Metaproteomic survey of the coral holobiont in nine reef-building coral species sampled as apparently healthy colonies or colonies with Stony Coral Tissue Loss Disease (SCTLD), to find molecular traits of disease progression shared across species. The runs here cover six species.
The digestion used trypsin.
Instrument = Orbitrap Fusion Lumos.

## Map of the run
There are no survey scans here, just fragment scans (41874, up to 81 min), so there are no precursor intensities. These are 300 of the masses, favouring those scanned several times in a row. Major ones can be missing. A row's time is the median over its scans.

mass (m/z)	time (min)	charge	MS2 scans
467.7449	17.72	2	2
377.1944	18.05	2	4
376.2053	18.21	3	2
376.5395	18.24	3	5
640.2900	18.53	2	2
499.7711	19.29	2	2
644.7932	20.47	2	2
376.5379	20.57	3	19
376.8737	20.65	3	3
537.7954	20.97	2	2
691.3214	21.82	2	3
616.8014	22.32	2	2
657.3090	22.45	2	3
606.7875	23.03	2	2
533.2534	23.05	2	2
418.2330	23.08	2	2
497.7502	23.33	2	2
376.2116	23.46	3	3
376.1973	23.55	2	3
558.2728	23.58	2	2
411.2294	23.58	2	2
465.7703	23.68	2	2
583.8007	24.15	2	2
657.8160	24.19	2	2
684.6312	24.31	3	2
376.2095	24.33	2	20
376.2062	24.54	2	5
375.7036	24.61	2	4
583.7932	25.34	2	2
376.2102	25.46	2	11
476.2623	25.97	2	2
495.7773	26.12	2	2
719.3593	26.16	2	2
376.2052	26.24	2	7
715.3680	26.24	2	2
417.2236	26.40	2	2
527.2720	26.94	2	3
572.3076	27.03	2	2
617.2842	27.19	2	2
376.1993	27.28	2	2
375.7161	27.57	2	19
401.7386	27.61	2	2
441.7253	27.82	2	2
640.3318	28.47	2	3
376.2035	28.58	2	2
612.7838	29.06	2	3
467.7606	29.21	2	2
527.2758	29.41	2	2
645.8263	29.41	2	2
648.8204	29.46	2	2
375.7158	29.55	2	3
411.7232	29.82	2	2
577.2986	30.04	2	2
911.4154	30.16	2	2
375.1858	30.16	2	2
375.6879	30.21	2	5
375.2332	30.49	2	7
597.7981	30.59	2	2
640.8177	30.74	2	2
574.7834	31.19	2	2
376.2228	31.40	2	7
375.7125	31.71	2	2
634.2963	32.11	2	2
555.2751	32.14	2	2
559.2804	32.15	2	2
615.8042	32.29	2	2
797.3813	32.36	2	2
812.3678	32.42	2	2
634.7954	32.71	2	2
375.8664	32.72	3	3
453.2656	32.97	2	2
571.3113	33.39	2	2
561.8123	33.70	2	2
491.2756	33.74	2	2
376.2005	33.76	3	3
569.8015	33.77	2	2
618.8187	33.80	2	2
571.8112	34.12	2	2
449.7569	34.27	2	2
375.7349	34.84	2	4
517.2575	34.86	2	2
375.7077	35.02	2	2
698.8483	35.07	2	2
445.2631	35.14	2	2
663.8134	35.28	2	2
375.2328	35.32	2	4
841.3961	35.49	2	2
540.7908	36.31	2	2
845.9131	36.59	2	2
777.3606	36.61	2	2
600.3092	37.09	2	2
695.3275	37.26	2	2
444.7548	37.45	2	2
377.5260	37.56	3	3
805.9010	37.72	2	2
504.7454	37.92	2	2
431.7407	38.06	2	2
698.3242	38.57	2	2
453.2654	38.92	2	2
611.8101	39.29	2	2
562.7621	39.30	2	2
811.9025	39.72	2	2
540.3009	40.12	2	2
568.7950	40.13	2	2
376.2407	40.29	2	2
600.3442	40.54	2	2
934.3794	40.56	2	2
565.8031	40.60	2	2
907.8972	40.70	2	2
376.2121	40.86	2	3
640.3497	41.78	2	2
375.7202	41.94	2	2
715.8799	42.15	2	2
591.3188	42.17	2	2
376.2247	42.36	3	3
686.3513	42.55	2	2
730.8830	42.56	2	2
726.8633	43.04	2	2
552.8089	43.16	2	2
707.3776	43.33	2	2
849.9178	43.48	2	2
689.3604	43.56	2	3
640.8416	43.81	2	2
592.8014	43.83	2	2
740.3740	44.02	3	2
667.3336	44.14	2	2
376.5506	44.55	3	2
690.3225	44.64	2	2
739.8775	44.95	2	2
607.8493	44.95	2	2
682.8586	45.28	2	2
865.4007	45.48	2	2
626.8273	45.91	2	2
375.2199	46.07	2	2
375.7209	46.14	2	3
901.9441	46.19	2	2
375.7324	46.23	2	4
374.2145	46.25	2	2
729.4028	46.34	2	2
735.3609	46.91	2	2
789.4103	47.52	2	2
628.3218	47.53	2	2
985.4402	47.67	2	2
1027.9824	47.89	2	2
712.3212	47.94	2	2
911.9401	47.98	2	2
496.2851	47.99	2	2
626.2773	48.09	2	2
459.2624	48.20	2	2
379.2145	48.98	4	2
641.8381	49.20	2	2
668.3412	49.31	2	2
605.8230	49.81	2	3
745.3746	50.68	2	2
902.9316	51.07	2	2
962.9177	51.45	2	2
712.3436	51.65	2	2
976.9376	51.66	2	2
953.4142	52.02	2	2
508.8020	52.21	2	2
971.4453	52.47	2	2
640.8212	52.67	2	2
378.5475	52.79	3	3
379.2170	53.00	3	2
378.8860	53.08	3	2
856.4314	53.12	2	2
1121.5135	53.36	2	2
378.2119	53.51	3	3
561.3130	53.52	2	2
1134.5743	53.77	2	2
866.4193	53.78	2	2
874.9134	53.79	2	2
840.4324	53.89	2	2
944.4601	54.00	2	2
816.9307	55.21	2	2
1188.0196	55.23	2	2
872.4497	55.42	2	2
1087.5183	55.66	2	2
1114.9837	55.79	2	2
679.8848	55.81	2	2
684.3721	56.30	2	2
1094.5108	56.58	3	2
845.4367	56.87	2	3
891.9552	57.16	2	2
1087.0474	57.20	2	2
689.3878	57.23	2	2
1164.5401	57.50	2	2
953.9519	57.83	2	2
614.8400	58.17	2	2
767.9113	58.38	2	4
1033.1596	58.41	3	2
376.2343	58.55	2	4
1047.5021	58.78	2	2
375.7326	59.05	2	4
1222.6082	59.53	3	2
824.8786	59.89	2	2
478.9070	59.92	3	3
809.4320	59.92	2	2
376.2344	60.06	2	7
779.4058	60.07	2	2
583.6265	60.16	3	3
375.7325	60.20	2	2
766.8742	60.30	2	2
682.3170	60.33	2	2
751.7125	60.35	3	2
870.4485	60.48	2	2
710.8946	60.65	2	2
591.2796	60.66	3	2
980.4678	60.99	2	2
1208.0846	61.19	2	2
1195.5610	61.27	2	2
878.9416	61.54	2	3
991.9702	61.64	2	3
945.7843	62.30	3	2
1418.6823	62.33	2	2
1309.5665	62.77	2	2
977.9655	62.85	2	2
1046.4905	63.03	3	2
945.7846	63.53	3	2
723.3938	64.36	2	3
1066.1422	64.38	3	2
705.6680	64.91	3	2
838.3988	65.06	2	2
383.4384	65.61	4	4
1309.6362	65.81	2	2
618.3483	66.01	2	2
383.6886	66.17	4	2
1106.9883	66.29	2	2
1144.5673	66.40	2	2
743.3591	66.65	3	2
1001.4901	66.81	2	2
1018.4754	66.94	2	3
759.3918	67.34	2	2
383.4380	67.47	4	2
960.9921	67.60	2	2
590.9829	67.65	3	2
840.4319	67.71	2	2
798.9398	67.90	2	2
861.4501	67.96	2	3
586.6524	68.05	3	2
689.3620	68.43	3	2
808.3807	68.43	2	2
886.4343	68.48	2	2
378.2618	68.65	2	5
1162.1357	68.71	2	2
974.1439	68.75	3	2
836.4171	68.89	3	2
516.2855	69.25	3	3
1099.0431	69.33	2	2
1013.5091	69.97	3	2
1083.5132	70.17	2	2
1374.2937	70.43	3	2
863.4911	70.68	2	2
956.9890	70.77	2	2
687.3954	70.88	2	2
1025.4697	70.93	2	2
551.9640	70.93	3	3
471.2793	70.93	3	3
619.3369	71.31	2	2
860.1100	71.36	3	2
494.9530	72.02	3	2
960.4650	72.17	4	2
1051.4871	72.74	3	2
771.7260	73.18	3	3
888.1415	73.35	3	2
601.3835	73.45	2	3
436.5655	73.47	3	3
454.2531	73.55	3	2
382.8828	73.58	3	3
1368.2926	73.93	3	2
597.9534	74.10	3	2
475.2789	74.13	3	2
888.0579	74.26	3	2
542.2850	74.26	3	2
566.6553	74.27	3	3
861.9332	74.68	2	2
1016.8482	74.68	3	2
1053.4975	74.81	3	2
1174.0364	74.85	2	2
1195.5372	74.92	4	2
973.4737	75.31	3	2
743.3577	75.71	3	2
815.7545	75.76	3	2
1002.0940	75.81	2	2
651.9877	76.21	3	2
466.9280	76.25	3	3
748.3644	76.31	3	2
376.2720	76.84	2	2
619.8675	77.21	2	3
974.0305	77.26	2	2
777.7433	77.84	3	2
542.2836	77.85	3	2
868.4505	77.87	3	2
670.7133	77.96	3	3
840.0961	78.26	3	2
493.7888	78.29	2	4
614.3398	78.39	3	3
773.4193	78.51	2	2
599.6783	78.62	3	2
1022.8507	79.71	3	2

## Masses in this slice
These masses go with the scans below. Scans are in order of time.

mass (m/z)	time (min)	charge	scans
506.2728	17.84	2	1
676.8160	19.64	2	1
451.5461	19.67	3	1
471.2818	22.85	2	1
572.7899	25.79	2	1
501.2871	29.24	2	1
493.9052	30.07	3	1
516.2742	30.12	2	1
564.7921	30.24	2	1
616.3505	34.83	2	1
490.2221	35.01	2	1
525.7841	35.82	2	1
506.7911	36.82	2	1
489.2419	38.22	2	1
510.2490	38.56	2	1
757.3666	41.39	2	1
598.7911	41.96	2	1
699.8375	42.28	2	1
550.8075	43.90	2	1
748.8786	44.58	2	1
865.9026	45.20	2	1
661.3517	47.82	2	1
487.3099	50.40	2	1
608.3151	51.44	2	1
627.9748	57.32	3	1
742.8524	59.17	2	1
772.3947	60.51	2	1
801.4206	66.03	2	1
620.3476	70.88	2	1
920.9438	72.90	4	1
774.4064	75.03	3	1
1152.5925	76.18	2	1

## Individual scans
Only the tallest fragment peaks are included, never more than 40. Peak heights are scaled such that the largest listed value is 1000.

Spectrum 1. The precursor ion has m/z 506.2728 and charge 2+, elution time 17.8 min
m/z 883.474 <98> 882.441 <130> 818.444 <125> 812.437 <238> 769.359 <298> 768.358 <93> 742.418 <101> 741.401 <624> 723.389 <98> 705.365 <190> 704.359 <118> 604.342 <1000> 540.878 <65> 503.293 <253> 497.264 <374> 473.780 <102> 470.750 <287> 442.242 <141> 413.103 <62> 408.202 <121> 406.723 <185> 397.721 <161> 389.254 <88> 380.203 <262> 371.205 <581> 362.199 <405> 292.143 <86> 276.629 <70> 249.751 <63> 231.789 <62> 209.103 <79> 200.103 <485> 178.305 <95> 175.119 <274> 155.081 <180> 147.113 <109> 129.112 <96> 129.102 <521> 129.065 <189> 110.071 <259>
Leading candidate: AGAAHTNTIR 0.99
Fragment annotation: 604.342: y5 | 741.401: y6 | 371.205: y6²⁺ | 200.103: b3 | 362.199: y6-H2O²⁺ | 497.264: precursor-H2O²⁺ | 470.750: y9²⁺ | 175.119: y1 | 380.203: a5 | 110.071: imm(H) | 503.293: y4 | 812.437: y7 | 129.065: b2 | 406.723: y7²⁺ | 397.721: y7-H2O²⁺ | 442.242: y8²⁺ | 408.202: b5 | 883.474: y8 | 723.389: y6-H2O | 389.254: y3 | 209.103: int. AH

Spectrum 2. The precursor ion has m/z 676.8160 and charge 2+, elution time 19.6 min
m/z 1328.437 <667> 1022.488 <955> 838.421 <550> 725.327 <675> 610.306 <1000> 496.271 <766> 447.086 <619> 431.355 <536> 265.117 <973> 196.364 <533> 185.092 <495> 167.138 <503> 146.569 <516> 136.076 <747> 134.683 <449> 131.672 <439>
Leading candidate: TNDPSIDNPHSR 0.90
Fragment annotation: 610.306: y5 | 1022.488: y9 | 496.271: y4 | 725.327: y6 | 838.421: y7

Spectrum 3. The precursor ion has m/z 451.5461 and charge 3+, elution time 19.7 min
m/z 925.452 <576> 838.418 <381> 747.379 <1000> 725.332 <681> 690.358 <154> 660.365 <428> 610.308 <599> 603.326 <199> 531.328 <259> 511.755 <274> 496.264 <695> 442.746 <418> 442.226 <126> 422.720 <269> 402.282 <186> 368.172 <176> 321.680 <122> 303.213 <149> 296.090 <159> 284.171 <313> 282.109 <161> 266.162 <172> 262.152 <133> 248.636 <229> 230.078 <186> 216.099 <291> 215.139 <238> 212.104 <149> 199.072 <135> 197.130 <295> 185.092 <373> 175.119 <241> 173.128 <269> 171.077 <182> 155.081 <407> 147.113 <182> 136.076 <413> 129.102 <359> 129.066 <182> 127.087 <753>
Same neutral mass as scan 2, at another charge and at about the same time. The peaks in common include that scan's y4, y5, y6 and y7.
Leading candidate: TNDPSIDNPHSR 0.99
Fragment annotation: 496.264: y4 | 725.332: y6 | 610.308: y5 | 925.452: y8 | 838.418: y7 | 216.099: b2 | 511.755: y9²⁺ | 175.119: y1 | 248.636: y4²⁺ | 199.072: b2-NH3 | 262.152: y2

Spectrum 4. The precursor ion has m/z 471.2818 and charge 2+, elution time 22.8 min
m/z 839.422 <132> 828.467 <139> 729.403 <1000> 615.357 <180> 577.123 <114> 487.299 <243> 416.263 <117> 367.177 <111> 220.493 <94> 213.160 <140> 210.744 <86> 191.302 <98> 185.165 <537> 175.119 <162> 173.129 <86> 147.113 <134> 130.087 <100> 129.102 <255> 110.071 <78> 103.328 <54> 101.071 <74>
Leading candidate: LVNQAIQR 0.98
Fragment annotation: 729.403: y6 | 185.165: a2 | 487.299: y4 | 615.357: y5 | 175.119: y1 | 213.160: b2 | 828.467: y7 | 416.263: y3 | 101.071: imm(Q)

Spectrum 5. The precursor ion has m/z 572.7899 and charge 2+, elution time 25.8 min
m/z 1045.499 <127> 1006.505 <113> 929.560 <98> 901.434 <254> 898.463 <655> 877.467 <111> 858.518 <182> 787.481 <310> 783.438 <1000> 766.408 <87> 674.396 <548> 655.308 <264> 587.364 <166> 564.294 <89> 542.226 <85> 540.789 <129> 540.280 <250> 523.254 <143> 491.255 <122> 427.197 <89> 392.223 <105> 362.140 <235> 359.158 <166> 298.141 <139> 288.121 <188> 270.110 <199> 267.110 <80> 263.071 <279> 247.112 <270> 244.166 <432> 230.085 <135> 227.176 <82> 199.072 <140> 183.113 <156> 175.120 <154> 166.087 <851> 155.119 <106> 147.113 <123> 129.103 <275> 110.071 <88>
Leading candidate: VM(+15.99)DPNTNLPK 0.99
Fragment annotation: 783.438: y7 | 898.463: y8 | 244.166: y2 | 129.103: y1-H2O | 247.112: b2 | 540.280: int. PNTNL | 362.140: b3 | 183.113: b2-CH4SO | 523.254: y9²⁺ | 298.141: b3-CH4SO | 540.789: precursor-CH4SO²⁺ | 1045.499: y9 | 147.113: y1 | 491.255: y9-CH4SO²⁺ | 392.223: y7²⁺ | 427.197: int. PNTN | 766.408: y7-NH3
Probably mixed in: DTAALSGGGLKR, 2+, precursor 573.32. Ions: 175.120: y1 | 288.121: b3 | 359.158: b4 | 587.364: y6 | 674.396: y7 | 787.481: y8 | 858.518: y9 | 929.560: y10

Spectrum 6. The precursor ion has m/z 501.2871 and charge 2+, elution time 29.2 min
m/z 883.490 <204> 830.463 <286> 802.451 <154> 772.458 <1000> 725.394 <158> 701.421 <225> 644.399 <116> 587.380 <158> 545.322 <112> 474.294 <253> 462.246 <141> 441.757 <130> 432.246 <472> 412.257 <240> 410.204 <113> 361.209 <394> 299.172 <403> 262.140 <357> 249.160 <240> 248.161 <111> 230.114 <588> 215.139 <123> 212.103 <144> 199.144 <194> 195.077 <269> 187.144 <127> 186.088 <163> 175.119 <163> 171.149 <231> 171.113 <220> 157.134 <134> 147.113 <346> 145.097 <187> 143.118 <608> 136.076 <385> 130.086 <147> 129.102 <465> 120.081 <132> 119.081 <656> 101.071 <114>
Leading candidate: TQANLLVDK 0.99
Fragment annotation: 772.458: y7 | 230.114: b2 | 129.102: y1-H2O | 299.172: int. ANL | 361.209: y3 | 262.140: y2 | 147.113: y1 | 474.294: y4 | 412.257: int. ANLL | 701.421: y6 | 883.490: y8-NH3 | 587.380: y5 | 130.086: y1-NH3 | 212.103: b2-H2O | 441.757: y8-H2O²⁺ | 101.071: imm(Q)

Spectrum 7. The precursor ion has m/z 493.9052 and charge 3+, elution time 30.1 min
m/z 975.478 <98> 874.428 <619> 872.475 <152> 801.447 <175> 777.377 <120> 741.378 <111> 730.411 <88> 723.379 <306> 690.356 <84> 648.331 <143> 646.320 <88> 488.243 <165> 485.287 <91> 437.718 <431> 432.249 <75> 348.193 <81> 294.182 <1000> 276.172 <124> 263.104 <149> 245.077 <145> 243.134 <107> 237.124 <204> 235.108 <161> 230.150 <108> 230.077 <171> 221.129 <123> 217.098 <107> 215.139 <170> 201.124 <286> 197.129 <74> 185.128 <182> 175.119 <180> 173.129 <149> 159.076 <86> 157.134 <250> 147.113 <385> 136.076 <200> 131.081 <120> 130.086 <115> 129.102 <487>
Leading candidate: FDELTPEESKER 0.99
Fragment annotation: 874.428: y7 | 437.718: y7²⁺ | 175.119: y1 | 488.243: y8²⁺ | 235.108: a2 | 263.104: b2 | 648.331: y5 | 777.377: y6 | 975.478: y8

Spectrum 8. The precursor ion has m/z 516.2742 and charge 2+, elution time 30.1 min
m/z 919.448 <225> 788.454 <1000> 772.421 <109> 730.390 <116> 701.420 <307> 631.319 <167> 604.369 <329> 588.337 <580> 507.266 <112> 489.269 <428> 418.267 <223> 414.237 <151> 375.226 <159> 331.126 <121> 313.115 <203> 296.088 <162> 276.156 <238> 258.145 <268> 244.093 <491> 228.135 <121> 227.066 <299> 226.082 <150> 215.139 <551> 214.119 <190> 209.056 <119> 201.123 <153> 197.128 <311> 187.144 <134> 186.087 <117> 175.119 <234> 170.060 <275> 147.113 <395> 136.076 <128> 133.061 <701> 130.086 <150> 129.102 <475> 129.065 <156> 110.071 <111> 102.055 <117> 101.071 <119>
Leading candidate: DQSLVNVEK 0.99
Fragment annotation: 788.454: y7 | 588.337: y5 | 244.093: b2 | 129.102: y1-H2O | 489.269: y4 | 147.113: y1 | 701.420: y6 | 227.066: b2-NH3 | 258.145: y2-H2O | 276.156: y2 | 313.115: b3-H2O | 214.119: int. VN | 375.226: y3 | 201.123: int. SL | 414.237: int. SLVN | 130.086: y1-NH3 | 226.082: b2-H2O | 331.126: b3 | 101.071: imm(Q) | 102.055: imm(E) | 507.266: precursor-H2O²⁺

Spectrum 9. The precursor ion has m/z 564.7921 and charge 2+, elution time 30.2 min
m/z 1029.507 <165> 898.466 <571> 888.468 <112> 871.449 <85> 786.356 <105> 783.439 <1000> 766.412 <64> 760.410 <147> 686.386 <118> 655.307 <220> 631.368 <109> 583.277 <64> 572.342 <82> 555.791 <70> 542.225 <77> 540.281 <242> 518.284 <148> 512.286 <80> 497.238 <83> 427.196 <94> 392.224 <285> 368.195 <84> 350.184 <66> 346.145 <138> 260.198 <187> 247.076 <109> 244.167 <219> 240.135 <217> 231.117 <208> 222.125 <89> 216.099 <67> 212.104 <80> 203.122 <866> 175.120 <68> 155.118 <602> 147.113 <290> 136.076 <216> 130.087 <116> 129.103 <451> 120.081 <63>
Against scan 5, the neutral mass is about 16.00 Da lighter. Recurring here: scan 5's y1, y2, y7, y7²⁺ and y8. Shifted by that mass: that scan's b2 to 231.117, b3 to 346.145, y9 to 1029.507.
Leading candidate: VMDPNTNLPK 0.99
Fragment annotation: 783.439: y7 | 203.122: a2 | 898.466: y8 | 129.103: y1-H2O | 147.113: y1 | 392.224: y7²⁺ | 540.281: int. PNTNL | 244.167: y2 | 231.117: b2 | 1029.507: y9 | 346.145: b3 | 686.386: y6 | 130.087: y1-NH3 | 247.076: int. MD | 427.196: int. PNTN | 572.342: y5 | 212.104: int. PN | 555.791: precursor-H2O²⁺ | 216.099: int. NT | 766.412: y7-NH3

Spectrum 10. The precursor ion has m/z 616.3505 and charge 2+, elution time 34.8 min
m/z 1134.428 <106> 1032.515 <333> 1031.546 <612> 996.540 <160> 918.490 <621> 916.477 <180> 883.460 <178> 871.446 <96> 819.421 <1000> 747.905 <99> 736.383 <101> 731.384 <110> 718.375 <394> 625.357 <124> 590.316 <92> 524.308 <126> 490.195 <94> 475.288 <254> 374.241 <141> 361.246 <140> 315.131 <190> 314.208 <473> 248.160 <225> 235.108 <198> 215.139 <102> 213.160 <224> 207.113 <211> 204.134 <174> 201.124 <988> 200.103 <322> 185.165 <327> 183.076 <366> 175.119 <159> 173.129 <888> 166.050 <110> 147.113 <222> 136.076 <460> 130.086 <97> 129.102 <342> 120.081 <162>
Leading candidate: TVIVTGAN(+0.98)TGIGK 0.99
Fragment annotation: 819.421: y9 | 201.124: b2 | 173.129: a2 | 918.490: y10 | 314.208: b3 | 718.375: y8 | 129.102: y1-H2O | 185.165: int. VI-CO | 475.288: y5 | 213.160: int. VI | 147.113: y1 | 204.134: y2 | 374.241: y4 | 130.086: y1-NH3 | 590.316: y6

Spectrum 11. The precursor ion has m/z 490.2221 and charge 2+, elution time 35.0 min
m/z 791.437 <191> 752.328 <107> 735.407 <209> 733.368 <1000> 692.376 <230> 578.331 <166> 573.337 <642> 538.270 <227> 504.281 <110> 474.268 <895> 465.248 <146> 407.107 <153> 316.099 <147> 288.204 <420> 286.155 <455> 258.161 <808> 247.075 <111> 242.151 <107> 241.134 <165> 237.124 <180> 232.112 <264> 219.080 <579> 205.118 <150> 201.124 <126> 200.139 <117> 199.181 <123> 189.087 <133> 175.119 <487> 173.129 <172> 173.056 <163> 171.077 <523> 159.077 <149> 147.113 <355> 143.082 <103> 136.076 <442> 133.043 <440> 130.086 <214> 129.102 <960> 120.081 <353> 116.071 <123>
Leading candidate: DMC(+57.02)VGELR 0.99
Fragment annotation: 733.368: y6 | 474.268: y4 | 573.337: y5 | 219.080: a2 | 175.119: y1 | 133.043: imm(C(cam)) | 288.204: y2 | 407.107: b3 | 247.075: b2

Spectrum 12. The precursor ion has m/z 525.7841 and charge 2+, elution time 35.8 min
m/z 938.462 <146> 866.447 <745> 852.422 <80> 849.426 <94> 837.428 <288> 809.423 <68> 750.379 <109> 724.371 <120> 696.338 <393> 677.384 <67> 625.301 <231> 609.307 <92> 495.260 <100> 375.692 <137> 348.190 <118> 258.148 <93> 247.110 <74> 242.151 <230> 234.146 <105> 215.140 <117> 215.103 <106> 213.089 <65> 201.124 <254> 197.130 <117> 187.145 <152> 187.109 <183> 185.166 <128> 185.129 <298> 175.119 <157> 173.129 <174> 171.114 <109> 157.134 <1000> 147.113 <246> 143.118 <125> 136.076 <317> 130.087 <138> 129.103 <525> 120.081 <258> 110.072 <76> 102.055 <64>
Leading candidate: AIGLSNFNSK 0.99
Fragment annotation: 157.134: a2 | 866.447: y8 | 129.103: y1-H2O | 696.338: y6 | 185.129: b2 | 120.081: imm(F) | 201.124: int. LS | 147.113: y1 | 242.151: b3 | 173.129: int. LS-CO | 130.087: y1-NH3 | 143.118: int. IG-CO | 348.190: y3 | 171.114: int. IG | 234.146: y2 | 495.260: y4 | 849.426: y8-NH3 | 258.148: int. GLS | 609.307: y5 | 809.423: y7

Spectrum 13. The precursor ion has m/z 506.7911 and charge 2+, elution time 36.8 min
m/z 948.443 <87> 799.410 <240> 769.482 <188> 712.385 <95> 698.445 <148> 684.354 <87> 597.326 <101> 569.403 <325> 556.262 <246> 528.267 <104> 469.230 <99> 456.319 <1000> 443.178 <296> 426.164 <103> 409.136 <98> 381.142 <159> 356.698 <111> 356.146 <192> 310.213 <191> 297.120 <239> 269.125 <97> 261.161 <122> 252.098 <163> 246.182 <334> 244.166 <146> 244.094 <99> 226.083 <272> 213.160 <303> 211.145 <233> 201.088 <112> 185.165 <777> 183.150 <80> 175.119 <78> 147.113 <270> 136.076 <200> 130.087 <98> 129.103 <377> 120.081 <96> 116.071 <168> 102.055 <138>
Leading candidate: ENAEIPLVK 0.99
Fragment annotation: 456.319: y4 | 129.103: y1-H2O | 246.182: y2 | 569.403: y5 | 226.083: b2-H2O | 147.113: y1 | 297.120: b3-H2O | 310.213: int. PLV | 769.482: y7 | 698.445: y6 | 102.055: a1 | 426.164: b4-H2O | 244.094: b2 | 130.087: y1-NH3

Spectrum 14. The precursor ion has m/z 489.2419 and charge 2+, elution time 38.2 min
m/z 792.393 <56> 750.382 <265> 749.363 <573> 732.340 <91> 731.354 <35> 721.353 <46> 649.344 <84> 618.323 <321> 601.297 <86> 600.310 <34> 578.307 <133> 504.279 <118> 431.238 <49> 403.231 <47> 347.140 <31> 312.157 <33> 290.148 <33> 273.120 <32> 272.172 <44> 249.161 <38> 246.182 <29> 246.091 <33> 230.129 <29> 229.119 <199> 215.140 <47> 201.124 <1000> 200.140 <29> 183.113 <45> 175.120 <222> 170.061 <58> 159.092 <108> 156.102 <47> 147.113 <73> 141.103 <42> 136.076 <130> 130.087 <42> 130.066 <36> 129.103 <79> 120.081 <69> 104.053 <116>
Leading candidate: NASSNTRID 0.90
Fragment annotation: 618.323: y5 | 229.119: y2-H2O | 504.279: y4 | 601.297: y5-NH3 | 792.393: y7 | 403.231: y3 | 600.310: y5-H2O | 273.120: b3

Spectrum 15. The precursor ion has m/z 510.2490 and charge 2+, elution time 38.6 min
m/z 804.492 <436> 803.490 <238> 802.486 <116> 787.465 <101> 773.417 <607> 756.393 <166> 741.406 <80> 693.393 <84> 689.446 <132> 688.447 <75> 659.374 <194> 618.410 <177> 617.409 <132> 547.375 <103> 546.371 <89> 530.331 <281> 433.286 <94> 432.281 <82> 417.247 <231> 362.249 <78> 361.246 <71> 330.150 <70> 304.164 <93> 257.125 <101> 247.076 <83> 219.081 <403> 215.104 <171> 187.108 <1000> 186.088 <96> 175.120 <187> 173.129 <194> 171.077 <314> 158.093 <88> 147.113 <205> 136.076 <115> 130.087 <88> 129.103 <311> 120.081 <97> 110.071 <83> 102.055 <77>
Leading candidate: DMNELIER 0.99
Fragment annotation: 773.417: y6 | 219.081: a2 | 530.331: y4 | 417.247: y3 | 659.374: y5 | 175.120: y1 | 756.393: y6-NH3 | 304.164: y2 | 158.093: y1-NH3 | 247.076: b2 | 102.055: imm(E)

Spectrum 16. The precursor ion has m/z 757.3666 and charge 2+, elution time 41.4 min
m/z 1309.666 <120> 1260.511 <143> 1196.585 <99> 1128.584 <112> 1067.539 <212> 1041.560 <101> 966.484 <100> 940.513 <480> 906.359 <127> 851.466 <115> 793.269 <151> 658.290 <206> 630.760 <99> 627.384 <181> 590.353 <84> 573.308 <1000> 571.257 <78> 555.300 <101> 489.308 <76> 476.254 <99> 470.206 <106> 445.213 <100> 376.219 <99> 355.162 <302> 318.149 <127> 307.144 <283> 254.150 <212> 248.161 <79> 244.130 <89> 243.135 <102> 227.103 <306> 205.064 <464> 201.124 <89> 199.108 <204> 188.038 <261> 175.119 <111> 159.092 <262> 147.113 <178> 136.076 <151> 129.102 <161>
Leading candidate: GM(+15.99)LETN(+0.98)FNTLQTK 0.95
Fragment annotation: 205.064: b2 | 254.150: b3-CH4SO | 1067.539: y9 | 147.113: y1 | 129.102: y1-H2O | 318.149: b3 | 906.359: b8-H2O | 1309.666: y11 | 851.466: y7 | 966.484: y8 | 376.219: y3 | 1196.585: y10 | 476.254: int. FNTL | 590.353: y5 | 248.161: y2 | 489.308: y4

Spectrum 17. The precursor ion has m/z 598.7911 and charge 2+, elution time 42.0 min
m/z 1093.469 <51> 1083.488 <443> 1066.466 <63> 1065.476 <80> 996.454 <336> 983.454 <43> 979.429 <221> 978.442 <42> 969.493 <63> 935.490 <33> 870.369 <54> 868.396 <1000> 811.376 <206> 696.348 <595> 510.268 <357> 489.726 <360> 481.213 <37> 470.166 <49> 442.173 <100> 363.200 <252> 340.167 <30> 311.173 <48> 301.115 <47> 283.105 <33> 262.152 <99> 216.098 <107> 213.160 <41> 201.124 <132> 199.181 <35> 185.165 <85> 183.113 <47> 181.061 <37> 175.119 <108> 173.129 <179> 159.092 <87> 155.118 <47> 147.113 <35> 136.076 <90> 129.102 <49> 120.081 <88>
Leading candidate: LSQGDWFTSR 0.99
Fragment annotation: 868.396: y7 | 696.348: y5 | 1083.488: y9 | 489.726: y8-H2O²⁺ | 510.268: y4 | 996.454: y8 | 363.200: y3 | 979.429: y8-NH3 | 811.376: y6 | 173.129: a2 | 201.124: b2 | 175.119: y1 | 216.098: int. SQ | 262.152: y2 | 120.081: imm(F) | 159.092: imm(W) | 1065.476: y9-H2O | 1066.466: y9-NH3 | 311.173: b3-H2O | 183.113: b2-H2O | 301.115: int. QGD | 978.442: y8-H2O | 340.167: y5-NH3²⁺

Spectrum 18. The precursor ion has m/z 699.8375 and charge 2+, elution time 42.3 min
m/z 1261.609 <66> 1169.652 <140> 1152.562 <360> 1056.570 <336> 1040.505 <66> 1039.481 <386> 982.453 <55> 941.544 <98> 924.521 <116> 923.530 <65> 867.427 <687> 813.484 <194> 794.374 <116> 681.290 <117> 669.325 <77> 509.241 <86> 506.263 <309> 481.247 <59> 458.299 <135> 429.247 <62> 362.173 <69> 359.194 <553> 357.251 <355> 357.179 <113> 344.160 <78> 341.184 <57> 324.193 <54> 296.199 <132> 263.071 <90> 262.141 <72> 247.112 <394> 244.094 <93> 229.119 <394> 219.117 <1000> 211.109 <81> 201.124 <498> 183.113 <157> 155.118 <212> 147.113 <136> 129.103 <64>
Leading candidate: unidentified

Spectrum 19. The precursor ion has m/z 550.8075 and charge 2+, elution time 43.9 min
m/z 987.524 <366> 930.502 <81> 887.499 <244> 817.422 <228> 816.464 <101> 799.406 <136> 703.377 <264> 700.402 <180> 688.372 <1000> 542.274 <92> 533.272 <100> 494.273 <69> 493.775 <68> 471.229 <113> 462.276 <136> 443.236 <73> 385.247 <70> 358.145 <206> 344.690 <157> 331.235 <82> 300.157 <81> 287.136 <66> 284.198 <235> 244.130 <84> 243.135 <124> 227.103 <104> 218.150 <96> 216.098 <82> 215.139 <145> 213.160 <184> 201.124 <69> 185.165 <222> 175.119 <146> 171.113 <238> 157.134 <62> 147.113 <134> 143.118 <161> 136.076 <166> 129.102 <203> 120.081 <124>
Leading candidate: LGLEPEMIAK 0.99
Fragment annotation: 688.372: y6 | 987.524: y9 | 171.113: b2 | 284.198: b3 | 817.422: y7 | 358.145: int. PEM | 129.102: y1-H2O | 143.118: a2 | 344.690: y6²⁺ | 215.139: int. LE-CO | 462.276: y4 | 799.406: y7-H2O | 147.113: y1 | 243.135: int. LE | 471.229: int. PEMI | 227.103: int. EP | 218.150: y2 | 331.235: y3 | 930.502: y8 | 300.157: int. GLE | 201.124: y2-NH3

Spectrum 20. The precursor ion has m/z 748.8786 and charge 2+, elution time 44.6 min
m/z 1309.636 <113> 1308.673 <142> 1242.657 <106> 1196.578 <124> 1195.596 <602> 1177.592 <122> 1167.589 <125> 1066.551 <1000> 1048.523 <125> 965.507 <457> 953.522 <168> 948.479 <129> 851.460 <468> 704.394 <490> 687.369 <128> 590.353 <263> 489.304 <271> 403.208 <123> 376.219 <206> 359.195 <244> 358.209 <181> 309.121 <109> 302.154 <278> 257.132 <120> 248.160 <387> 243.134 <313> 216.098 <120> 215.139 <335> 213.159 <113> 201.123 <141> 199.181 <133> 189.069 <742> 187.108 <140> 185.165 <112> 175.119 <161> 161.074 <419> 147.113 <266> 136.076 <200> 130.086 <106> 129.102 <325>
Relative to scan 16, the neutral mass is about 16.98 Da lighter. Shared peaks include scan 16's y1, y2, y3, y4, y5 and y7.
Leading candidate: GMLETNFNTLQTK 0.99
Fragment annotation: 1066.551: y9 | 189.069: b2 | 1195.596: y10 | 704.394: y6 | 851.460: y7 | 965.507: y8 | 161.074: a2 | 248.160: y2 | 215.139: int. TL | 129.102: y1-H2O | 243.134: int. LE | 302.154: b3 | 489.304: y4 | 147.113: y1 | 590.353: y5 | 359.195: y3-NH3 | 376.219: y3 | 358.209: y3-H2O | 1308.673: y11 | 948.479: y8-NH3 | 687.369: y6-NH3 | 1177.592: y10-H2O | 216.098: int. TN | 130.086: y1-NH3

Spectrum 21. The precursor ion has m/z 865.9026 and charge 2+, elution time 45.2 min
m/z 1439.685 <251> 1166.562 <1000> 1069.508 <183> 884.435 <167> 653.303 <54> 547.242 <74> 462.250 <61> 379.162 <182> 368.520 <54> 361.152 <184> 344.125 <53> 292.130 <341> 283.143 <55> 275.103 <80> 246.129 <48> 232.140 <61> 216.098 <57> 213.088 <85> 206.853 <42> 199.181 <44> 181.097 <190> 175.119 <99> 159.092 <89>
Leading candidate: YQSWPGQSTAYMVGR 0.99
Fragment annotation: 1166.562: y11 | 292.130: b2 | 1439.685: y13 | 361.152: b3-H2O | 1069.508: y10 | 379.162: b3 | 884.435: y8 | 175.119: y1 | 159.092: imm(W) | 275.103: b2-NH3 | 232.140: y2 | 462.250: y4 | 216.098: int. QS | 283.143: int. PGQ

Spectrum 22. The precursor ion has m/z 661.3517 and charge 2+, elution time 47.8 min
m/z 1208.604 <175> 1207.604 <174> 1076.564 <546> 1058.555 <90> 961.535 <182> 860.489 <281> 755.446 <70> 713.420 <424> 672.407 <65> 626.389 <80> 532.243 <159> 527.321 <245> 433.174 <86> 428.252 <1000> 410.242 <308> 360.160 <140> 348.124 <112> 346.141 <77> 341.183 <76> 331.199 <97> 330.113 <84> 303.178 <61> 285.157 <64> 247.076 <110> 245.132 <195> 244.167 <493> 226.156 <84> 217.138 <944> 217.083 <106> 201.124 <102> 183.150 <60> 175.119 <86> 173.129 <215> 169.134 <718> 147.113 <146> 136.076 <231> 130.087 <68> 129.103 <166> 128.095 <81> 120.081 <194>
Leading candidate: IM(+15.99)NSFSVVPSPK 0.90
Fragment annotation: 428.252: y4 | 244.167: y2 | 713.420: y7 | 410.242: y4-H2O | 860.489: y8 | 527.321: y5 | 120.081: imm(F) | 1208.604: y11 | 129.103: y1-H2O | 147.113: y1 | 331.199: y3 | 226.156: y2-H2O | 626.389: y6 | 130.087: y1-NH3

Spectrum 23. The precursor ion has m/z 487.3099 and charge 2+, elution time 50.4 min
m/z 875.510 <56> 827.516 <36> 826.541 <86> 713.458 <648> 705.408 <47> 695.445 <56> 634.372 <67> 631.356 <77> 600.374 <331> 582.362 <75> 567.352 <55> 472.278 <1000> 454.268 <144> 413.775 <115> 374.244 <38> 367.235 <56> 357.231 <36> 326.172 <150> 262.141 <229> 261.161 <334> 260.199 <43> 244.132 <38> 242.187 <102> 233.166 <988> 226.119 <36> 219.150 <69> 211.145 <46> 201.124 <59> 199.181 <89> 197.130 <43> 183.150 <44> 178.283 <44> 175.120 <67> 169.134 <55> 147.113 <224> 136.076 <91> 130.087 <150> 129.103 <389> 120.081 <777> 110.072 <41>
Leading candidate: FIIKPIDK 0.99
Fragment annotation: 472.278: y4 | 233.166: a2 | 120.081: imm(F) | 713.458: y6 | 129.103: y1-H2O | 261.161: b2 | 600.374: y5 | 262.141: y2 | 147.113: y1 | 130.087: y1-NH3 | 326.172: int. PID | 454.268: y4-H2O | 413.775: y7²⁺ | 242.187: int. IK | 826.541: y7 | 582.362: b5-NH3 | 695.445: b6-NH3 | 211.145: int. PI | 183.150: int. PI-CO | 244.132: y2-H2O | 374.244: b3 | 357.231: y6²⁺

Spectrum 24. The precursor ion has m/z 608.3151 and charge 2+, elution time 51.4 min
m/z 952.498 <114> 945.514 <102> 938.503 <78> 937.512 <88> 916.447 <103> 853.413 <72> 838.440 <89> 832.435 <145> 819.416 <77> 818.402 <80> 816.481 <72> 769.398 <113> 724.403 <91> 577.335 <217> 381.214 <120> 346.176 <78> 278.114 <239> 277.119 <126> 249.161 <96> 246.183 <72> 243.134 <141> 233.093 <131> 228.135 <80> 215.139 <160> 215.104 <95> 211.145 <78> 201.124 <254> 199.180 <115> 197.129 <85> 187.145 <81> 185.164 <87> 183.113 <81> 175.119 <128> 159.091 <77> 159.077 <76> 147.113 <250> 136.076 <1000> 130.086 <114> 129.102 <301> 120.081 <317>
Leading candidate: YNVNFPVFSK selected as M+1 0.99
Fragment annotation: 136.076: imm(Y) | 120.081: imm(F) | 129.102: y1-H2O | 147.113: y1 | 278.114: b2 | 577.335: y5 | 381.214: y3 | 130.086: y1-NH3 | 724.403: y6 | 838.440: y7 | 937.512: y8 | 197.129: int. PV

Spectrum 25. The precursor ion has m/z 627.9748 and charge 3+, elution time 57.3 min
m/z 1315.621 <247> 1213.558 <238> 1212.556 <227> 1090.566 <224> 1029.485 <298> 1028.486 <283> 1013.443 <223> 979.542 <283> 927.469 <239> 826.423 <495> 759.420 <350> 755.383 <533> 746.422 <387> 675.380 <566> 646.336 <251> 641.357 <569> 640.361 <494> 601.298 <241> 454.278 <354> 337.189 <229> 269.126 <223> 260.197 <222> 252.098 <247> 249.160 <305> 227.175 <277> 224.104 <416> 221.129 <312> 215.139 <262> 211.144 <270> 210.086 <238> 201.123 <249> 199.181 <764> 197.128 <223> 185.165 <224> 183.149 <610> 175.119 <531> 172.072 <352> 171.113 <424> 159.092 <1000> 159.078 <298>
Leading candidate: NGPIWTGDNTADWGHLK 0.90
Fragment annotation: 159.092: imm(W) | 755.383: y6 | 826.423: y7 | 640.361: y5 | 454.278: y4 | 172.072: b2 | 252.098: b3-NH3 | 927.469: y8 | 1213.558: y11 | 269.126: b3 | 260.197: y2

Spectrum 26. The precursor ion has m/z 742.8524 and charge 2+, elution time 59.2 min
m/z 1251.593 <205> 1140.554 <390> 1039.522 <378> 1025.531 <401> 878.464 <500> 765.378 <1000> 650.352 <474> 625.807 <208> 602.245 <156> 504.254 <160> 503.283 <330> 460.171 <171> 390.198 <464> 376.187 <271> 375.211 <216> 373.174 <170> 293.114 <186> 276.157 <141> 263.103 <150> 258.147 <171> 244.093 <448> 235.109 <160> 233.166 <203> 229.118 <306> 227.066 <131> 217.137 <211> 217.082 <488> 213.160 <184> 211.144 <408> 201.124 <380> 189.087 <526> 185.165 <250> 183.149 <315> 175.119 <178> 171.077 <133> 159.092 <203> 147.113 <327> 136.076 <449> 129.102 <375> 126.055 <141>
Leading candidate: SEQDFIDFLNEK 0.99
Fragment annotation: 765.378: y6 | 189.087: a2 | 878.464: y7 | 217.082: b2 | 650.352: y5 | 390.198: y3 | 244.093: int. QD | 1025.531: y8 | 1140.554: y9 | 201.124: int. ID-CO | 129.102: y1-H2O | 503.283: y4 | 147.113: y1 | 229.118: int. ID | 376.187: int. DFI | 625.807: y10-H2O²⁺ | 1251.593: y10-NH3 | 258.147: y2-H2O | 460.171: b4 | 373.174: y3-NH3 | 235.109: int. DF-CO | 263.103: int. DF | 276.157: y2

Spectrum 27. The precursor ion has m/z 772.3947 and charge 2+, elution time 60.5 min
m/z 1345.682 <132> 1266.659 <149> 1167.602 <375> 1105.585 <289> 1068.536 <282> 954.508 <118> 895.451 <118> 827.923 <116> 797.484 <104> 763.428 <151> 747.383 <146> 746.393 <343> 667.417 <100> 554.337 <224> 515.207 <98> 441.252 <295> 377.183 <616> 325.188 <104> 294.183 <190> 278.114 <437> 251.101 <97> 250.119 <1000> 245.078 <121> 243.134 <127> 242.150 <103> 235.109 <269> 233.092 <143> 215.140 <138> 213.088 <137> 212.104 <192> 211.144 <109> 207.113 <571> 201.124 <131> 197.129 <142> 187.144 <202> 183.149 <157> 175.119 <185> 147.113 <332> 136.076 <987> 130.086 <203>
Leading candidate: NYVVNDGDIIFFK 0.99
Fragment annotation: 250.119: a2 | 136.076: imm(Y) | 377.183: b3 | 278.114: b2 | 1167.602: y10 | 147.113: y1 | 441.252: y3 | 1068.536: y9 | 554.337: y4 | 130.086: y1-NH3 | 294.183: y2 | 1266.659: y11 | 954.508: y8 | 667.417: y5

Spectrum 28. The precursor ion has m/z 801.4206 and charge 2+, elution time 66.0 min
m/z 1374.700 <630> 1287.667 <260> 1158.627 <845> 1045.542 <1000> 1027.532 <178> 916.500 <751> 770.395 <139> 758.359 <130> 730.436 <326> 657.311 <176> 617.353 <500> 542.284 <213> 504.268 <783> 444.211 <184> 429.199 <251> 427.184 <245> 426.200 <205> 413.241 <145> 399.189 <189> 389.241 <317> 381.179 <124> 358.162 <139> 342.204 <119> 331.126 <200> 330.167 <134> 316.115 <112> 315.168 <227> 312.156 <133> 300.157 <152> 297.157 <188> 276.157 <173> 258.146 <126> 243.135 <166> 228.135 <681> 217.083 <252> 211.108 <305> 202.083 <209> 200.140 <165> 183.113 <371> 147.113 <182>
Leading candidate: no confident match

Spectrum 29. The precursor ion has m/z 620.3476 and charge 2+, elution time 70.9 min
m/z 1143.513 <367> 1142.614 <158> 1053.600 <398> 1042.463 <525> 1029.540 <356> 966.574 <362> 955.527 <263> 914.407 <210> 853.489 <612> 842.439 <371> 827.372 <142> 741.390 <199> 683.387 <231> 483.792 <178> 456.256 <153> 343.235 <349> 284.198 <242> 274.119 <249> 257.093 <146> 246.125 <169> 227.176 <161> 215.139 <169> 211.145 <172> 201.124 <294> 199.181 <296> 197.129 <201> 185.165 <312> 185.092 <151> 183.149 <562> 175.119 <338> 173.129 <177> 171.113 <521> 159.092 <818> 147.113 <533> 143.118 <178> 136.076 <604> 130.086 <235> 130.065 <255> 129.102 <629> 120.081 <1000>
Leading candidate: PLGFTFSFPVK 0.70
Fragment annotation: 120.081: imm(F) | 129.102: y1-H2O | 183.149: a2 | 147.113: y1 | 1029.540: y9 | 343.235: y3 | 130.086: y1-NH3 | 211.145: b2 | 1142.614: y10

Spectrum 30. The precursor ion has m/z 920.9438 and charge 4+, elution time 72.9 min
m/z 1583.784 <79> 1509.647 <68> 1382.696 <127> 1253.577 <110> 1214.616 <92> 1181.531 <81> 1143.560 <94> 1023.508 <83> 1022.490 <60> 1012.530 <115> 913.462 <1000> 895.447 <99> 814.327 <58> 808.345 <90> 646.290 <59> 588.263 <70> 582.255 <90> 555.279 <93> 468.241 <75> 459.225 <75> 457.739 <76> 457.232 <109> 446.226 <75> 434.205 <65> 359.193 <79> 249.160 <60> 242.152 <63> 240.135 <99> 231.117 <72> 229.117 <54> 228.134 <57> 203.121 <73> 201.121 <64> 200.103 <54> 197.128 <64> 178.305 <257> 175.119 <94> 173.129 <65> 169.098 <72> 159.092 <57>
Leading candidate: no peptide assigned

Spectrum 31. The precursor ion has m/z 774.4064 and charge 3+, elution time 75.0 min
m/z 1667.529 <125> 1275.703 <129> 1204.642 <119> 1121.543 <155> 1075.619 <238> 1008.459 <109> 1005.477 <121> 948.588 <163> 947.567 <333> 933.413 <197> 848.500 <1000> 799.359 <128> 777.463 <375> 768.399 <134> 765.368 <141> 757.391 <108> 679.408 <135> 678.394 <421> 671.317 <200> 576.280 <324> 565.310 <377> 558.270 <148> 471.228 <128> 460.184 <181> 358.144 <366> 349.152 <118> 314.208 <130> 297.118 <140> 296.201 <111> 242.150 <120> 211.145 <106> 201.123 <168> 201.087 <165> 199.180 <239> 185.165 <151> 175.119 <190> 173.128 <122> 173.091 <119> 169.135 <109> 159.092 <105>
Leading candidate: QGQYVPMEIAEQVAVIYAGVR 0.99
Fragment annotation: 848.500: y8 | 678.394: y6 | 565.310: y5 | 777.463: y7 | 358.144: int. PME | 947.567: y9 | 576.280: b5 | 1075.619: y10 | 933.413: b8 | 175.119: y1 | 460.184: b4-NH3 | 201.087: int. AE | 558.270: b5-H2O | 297.118: b3-NH3 | 768.399: precursor-H2O³⁺ | 1275.703: y12 | 471.228: int. PMEI | 173.091: int. AE-CO | 349.152: int. GQY
Probably mixed in: ILSLIQDWADAFR, 2+, precursor 774.42. Ions: 314.208: b3 | 765.368: y6 | 1008.459: y8 | 1121.543: y9

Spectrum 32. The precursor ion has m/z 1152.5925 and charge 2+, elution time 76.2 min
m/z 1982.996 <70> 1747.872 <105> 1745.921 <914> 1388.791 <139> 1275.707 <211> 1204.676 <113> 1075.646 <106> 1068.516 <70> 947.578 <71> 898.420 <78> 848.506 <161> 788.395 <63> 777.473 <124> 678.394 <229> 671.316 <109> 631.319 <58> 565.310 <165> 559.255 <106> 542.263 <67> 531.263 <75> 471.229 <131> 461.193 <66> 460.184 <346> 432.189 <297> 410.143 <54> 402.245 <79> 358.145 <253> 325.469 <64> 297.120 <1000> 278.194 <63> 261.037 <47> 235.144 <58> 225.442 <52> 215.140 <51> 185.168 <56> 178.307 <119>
Against scan 31, this peptide measures about 17.03 Da lighter. Recurring here: scan 31's y5, y6, y7, y8, y9 and y12. Moved by the same mass: that scan's b5 to 559.255.
Leading candidate: (-17.03)-QGQYVPMEIAEQVAVIYAGVR 0.99
Fragment annotation: 297.120: b3 | 1745.921: y16 | 460.184: b4 | 432.189: a4 | 358.145: int. PME | 678.394: y6 | 1275.707: y12 | 565.310: y5 | 848.506: y8 | 1388.791: y13 | 471.229: int. PMEI | 777.473: y7 | 1204.676: y11 | 559.255: b5 | 1075.646: y10 | 402.245: y4 | 947.578: y9 | 542.263: int. PMEIA

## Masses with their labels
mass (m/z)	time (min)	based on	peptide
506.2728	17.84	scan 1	AGAAHTNTIR
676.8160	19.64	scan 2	TNDPSIDNPHSR
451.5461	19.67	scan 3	TNDPSIDNPHSR
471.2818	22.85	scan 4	LVNQAIQR
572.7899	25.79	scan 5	VM(+15.99)DPNTNLPK
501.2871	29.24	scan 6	TQANLLVDK
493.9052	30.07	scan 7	FDELTPEESKER
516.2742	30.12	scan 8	DQSLVNVEK
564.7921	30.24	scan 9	VMDPNTNLPK
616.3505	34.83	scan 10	TVIVTGAN(+0.98)TGIGK
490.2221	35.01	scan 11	DMC(+57.02)VGELR
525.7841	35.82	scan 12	AIGLSNFNSK
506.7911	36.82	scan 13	ENAEIPLVK
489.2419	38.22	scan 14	NASSNTRID
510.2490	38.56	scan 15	DMNELIER
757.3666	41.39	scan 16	GM(+15.99)LETN(+0.98)FNTLQTK
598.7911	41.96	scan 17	LSQGDWFTSR
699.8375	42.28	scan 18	unassigned
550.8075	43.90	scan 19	LGLEPEMIAK
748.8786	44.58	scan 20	GMLETNFNTLQTK
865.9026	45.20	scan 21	YQSWPGQSTAYMVGR
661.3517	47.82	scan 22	IM(+15.99)NSFSVVPSPK
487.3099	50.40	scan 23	FIIKPIDK
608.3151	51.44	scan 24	YNVNFPVFSK selected as M+1
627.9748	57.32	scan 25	NGPIWTGDNTADWGHLK
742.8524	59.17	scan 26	SEQDFIDFLNEK
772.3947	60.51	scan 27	NYVVNDGDIIFFK
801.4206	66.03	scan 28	unassigned
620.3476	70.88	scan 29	PLGFTFSFPVK (uncertain)
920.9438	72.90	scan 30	unassigned
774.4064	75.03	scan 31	QGQYVPMEIAEQVAVIYAGVR
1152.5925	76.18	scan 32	(-17.03)-QGQYVPMEIAEQVAVIYAGVR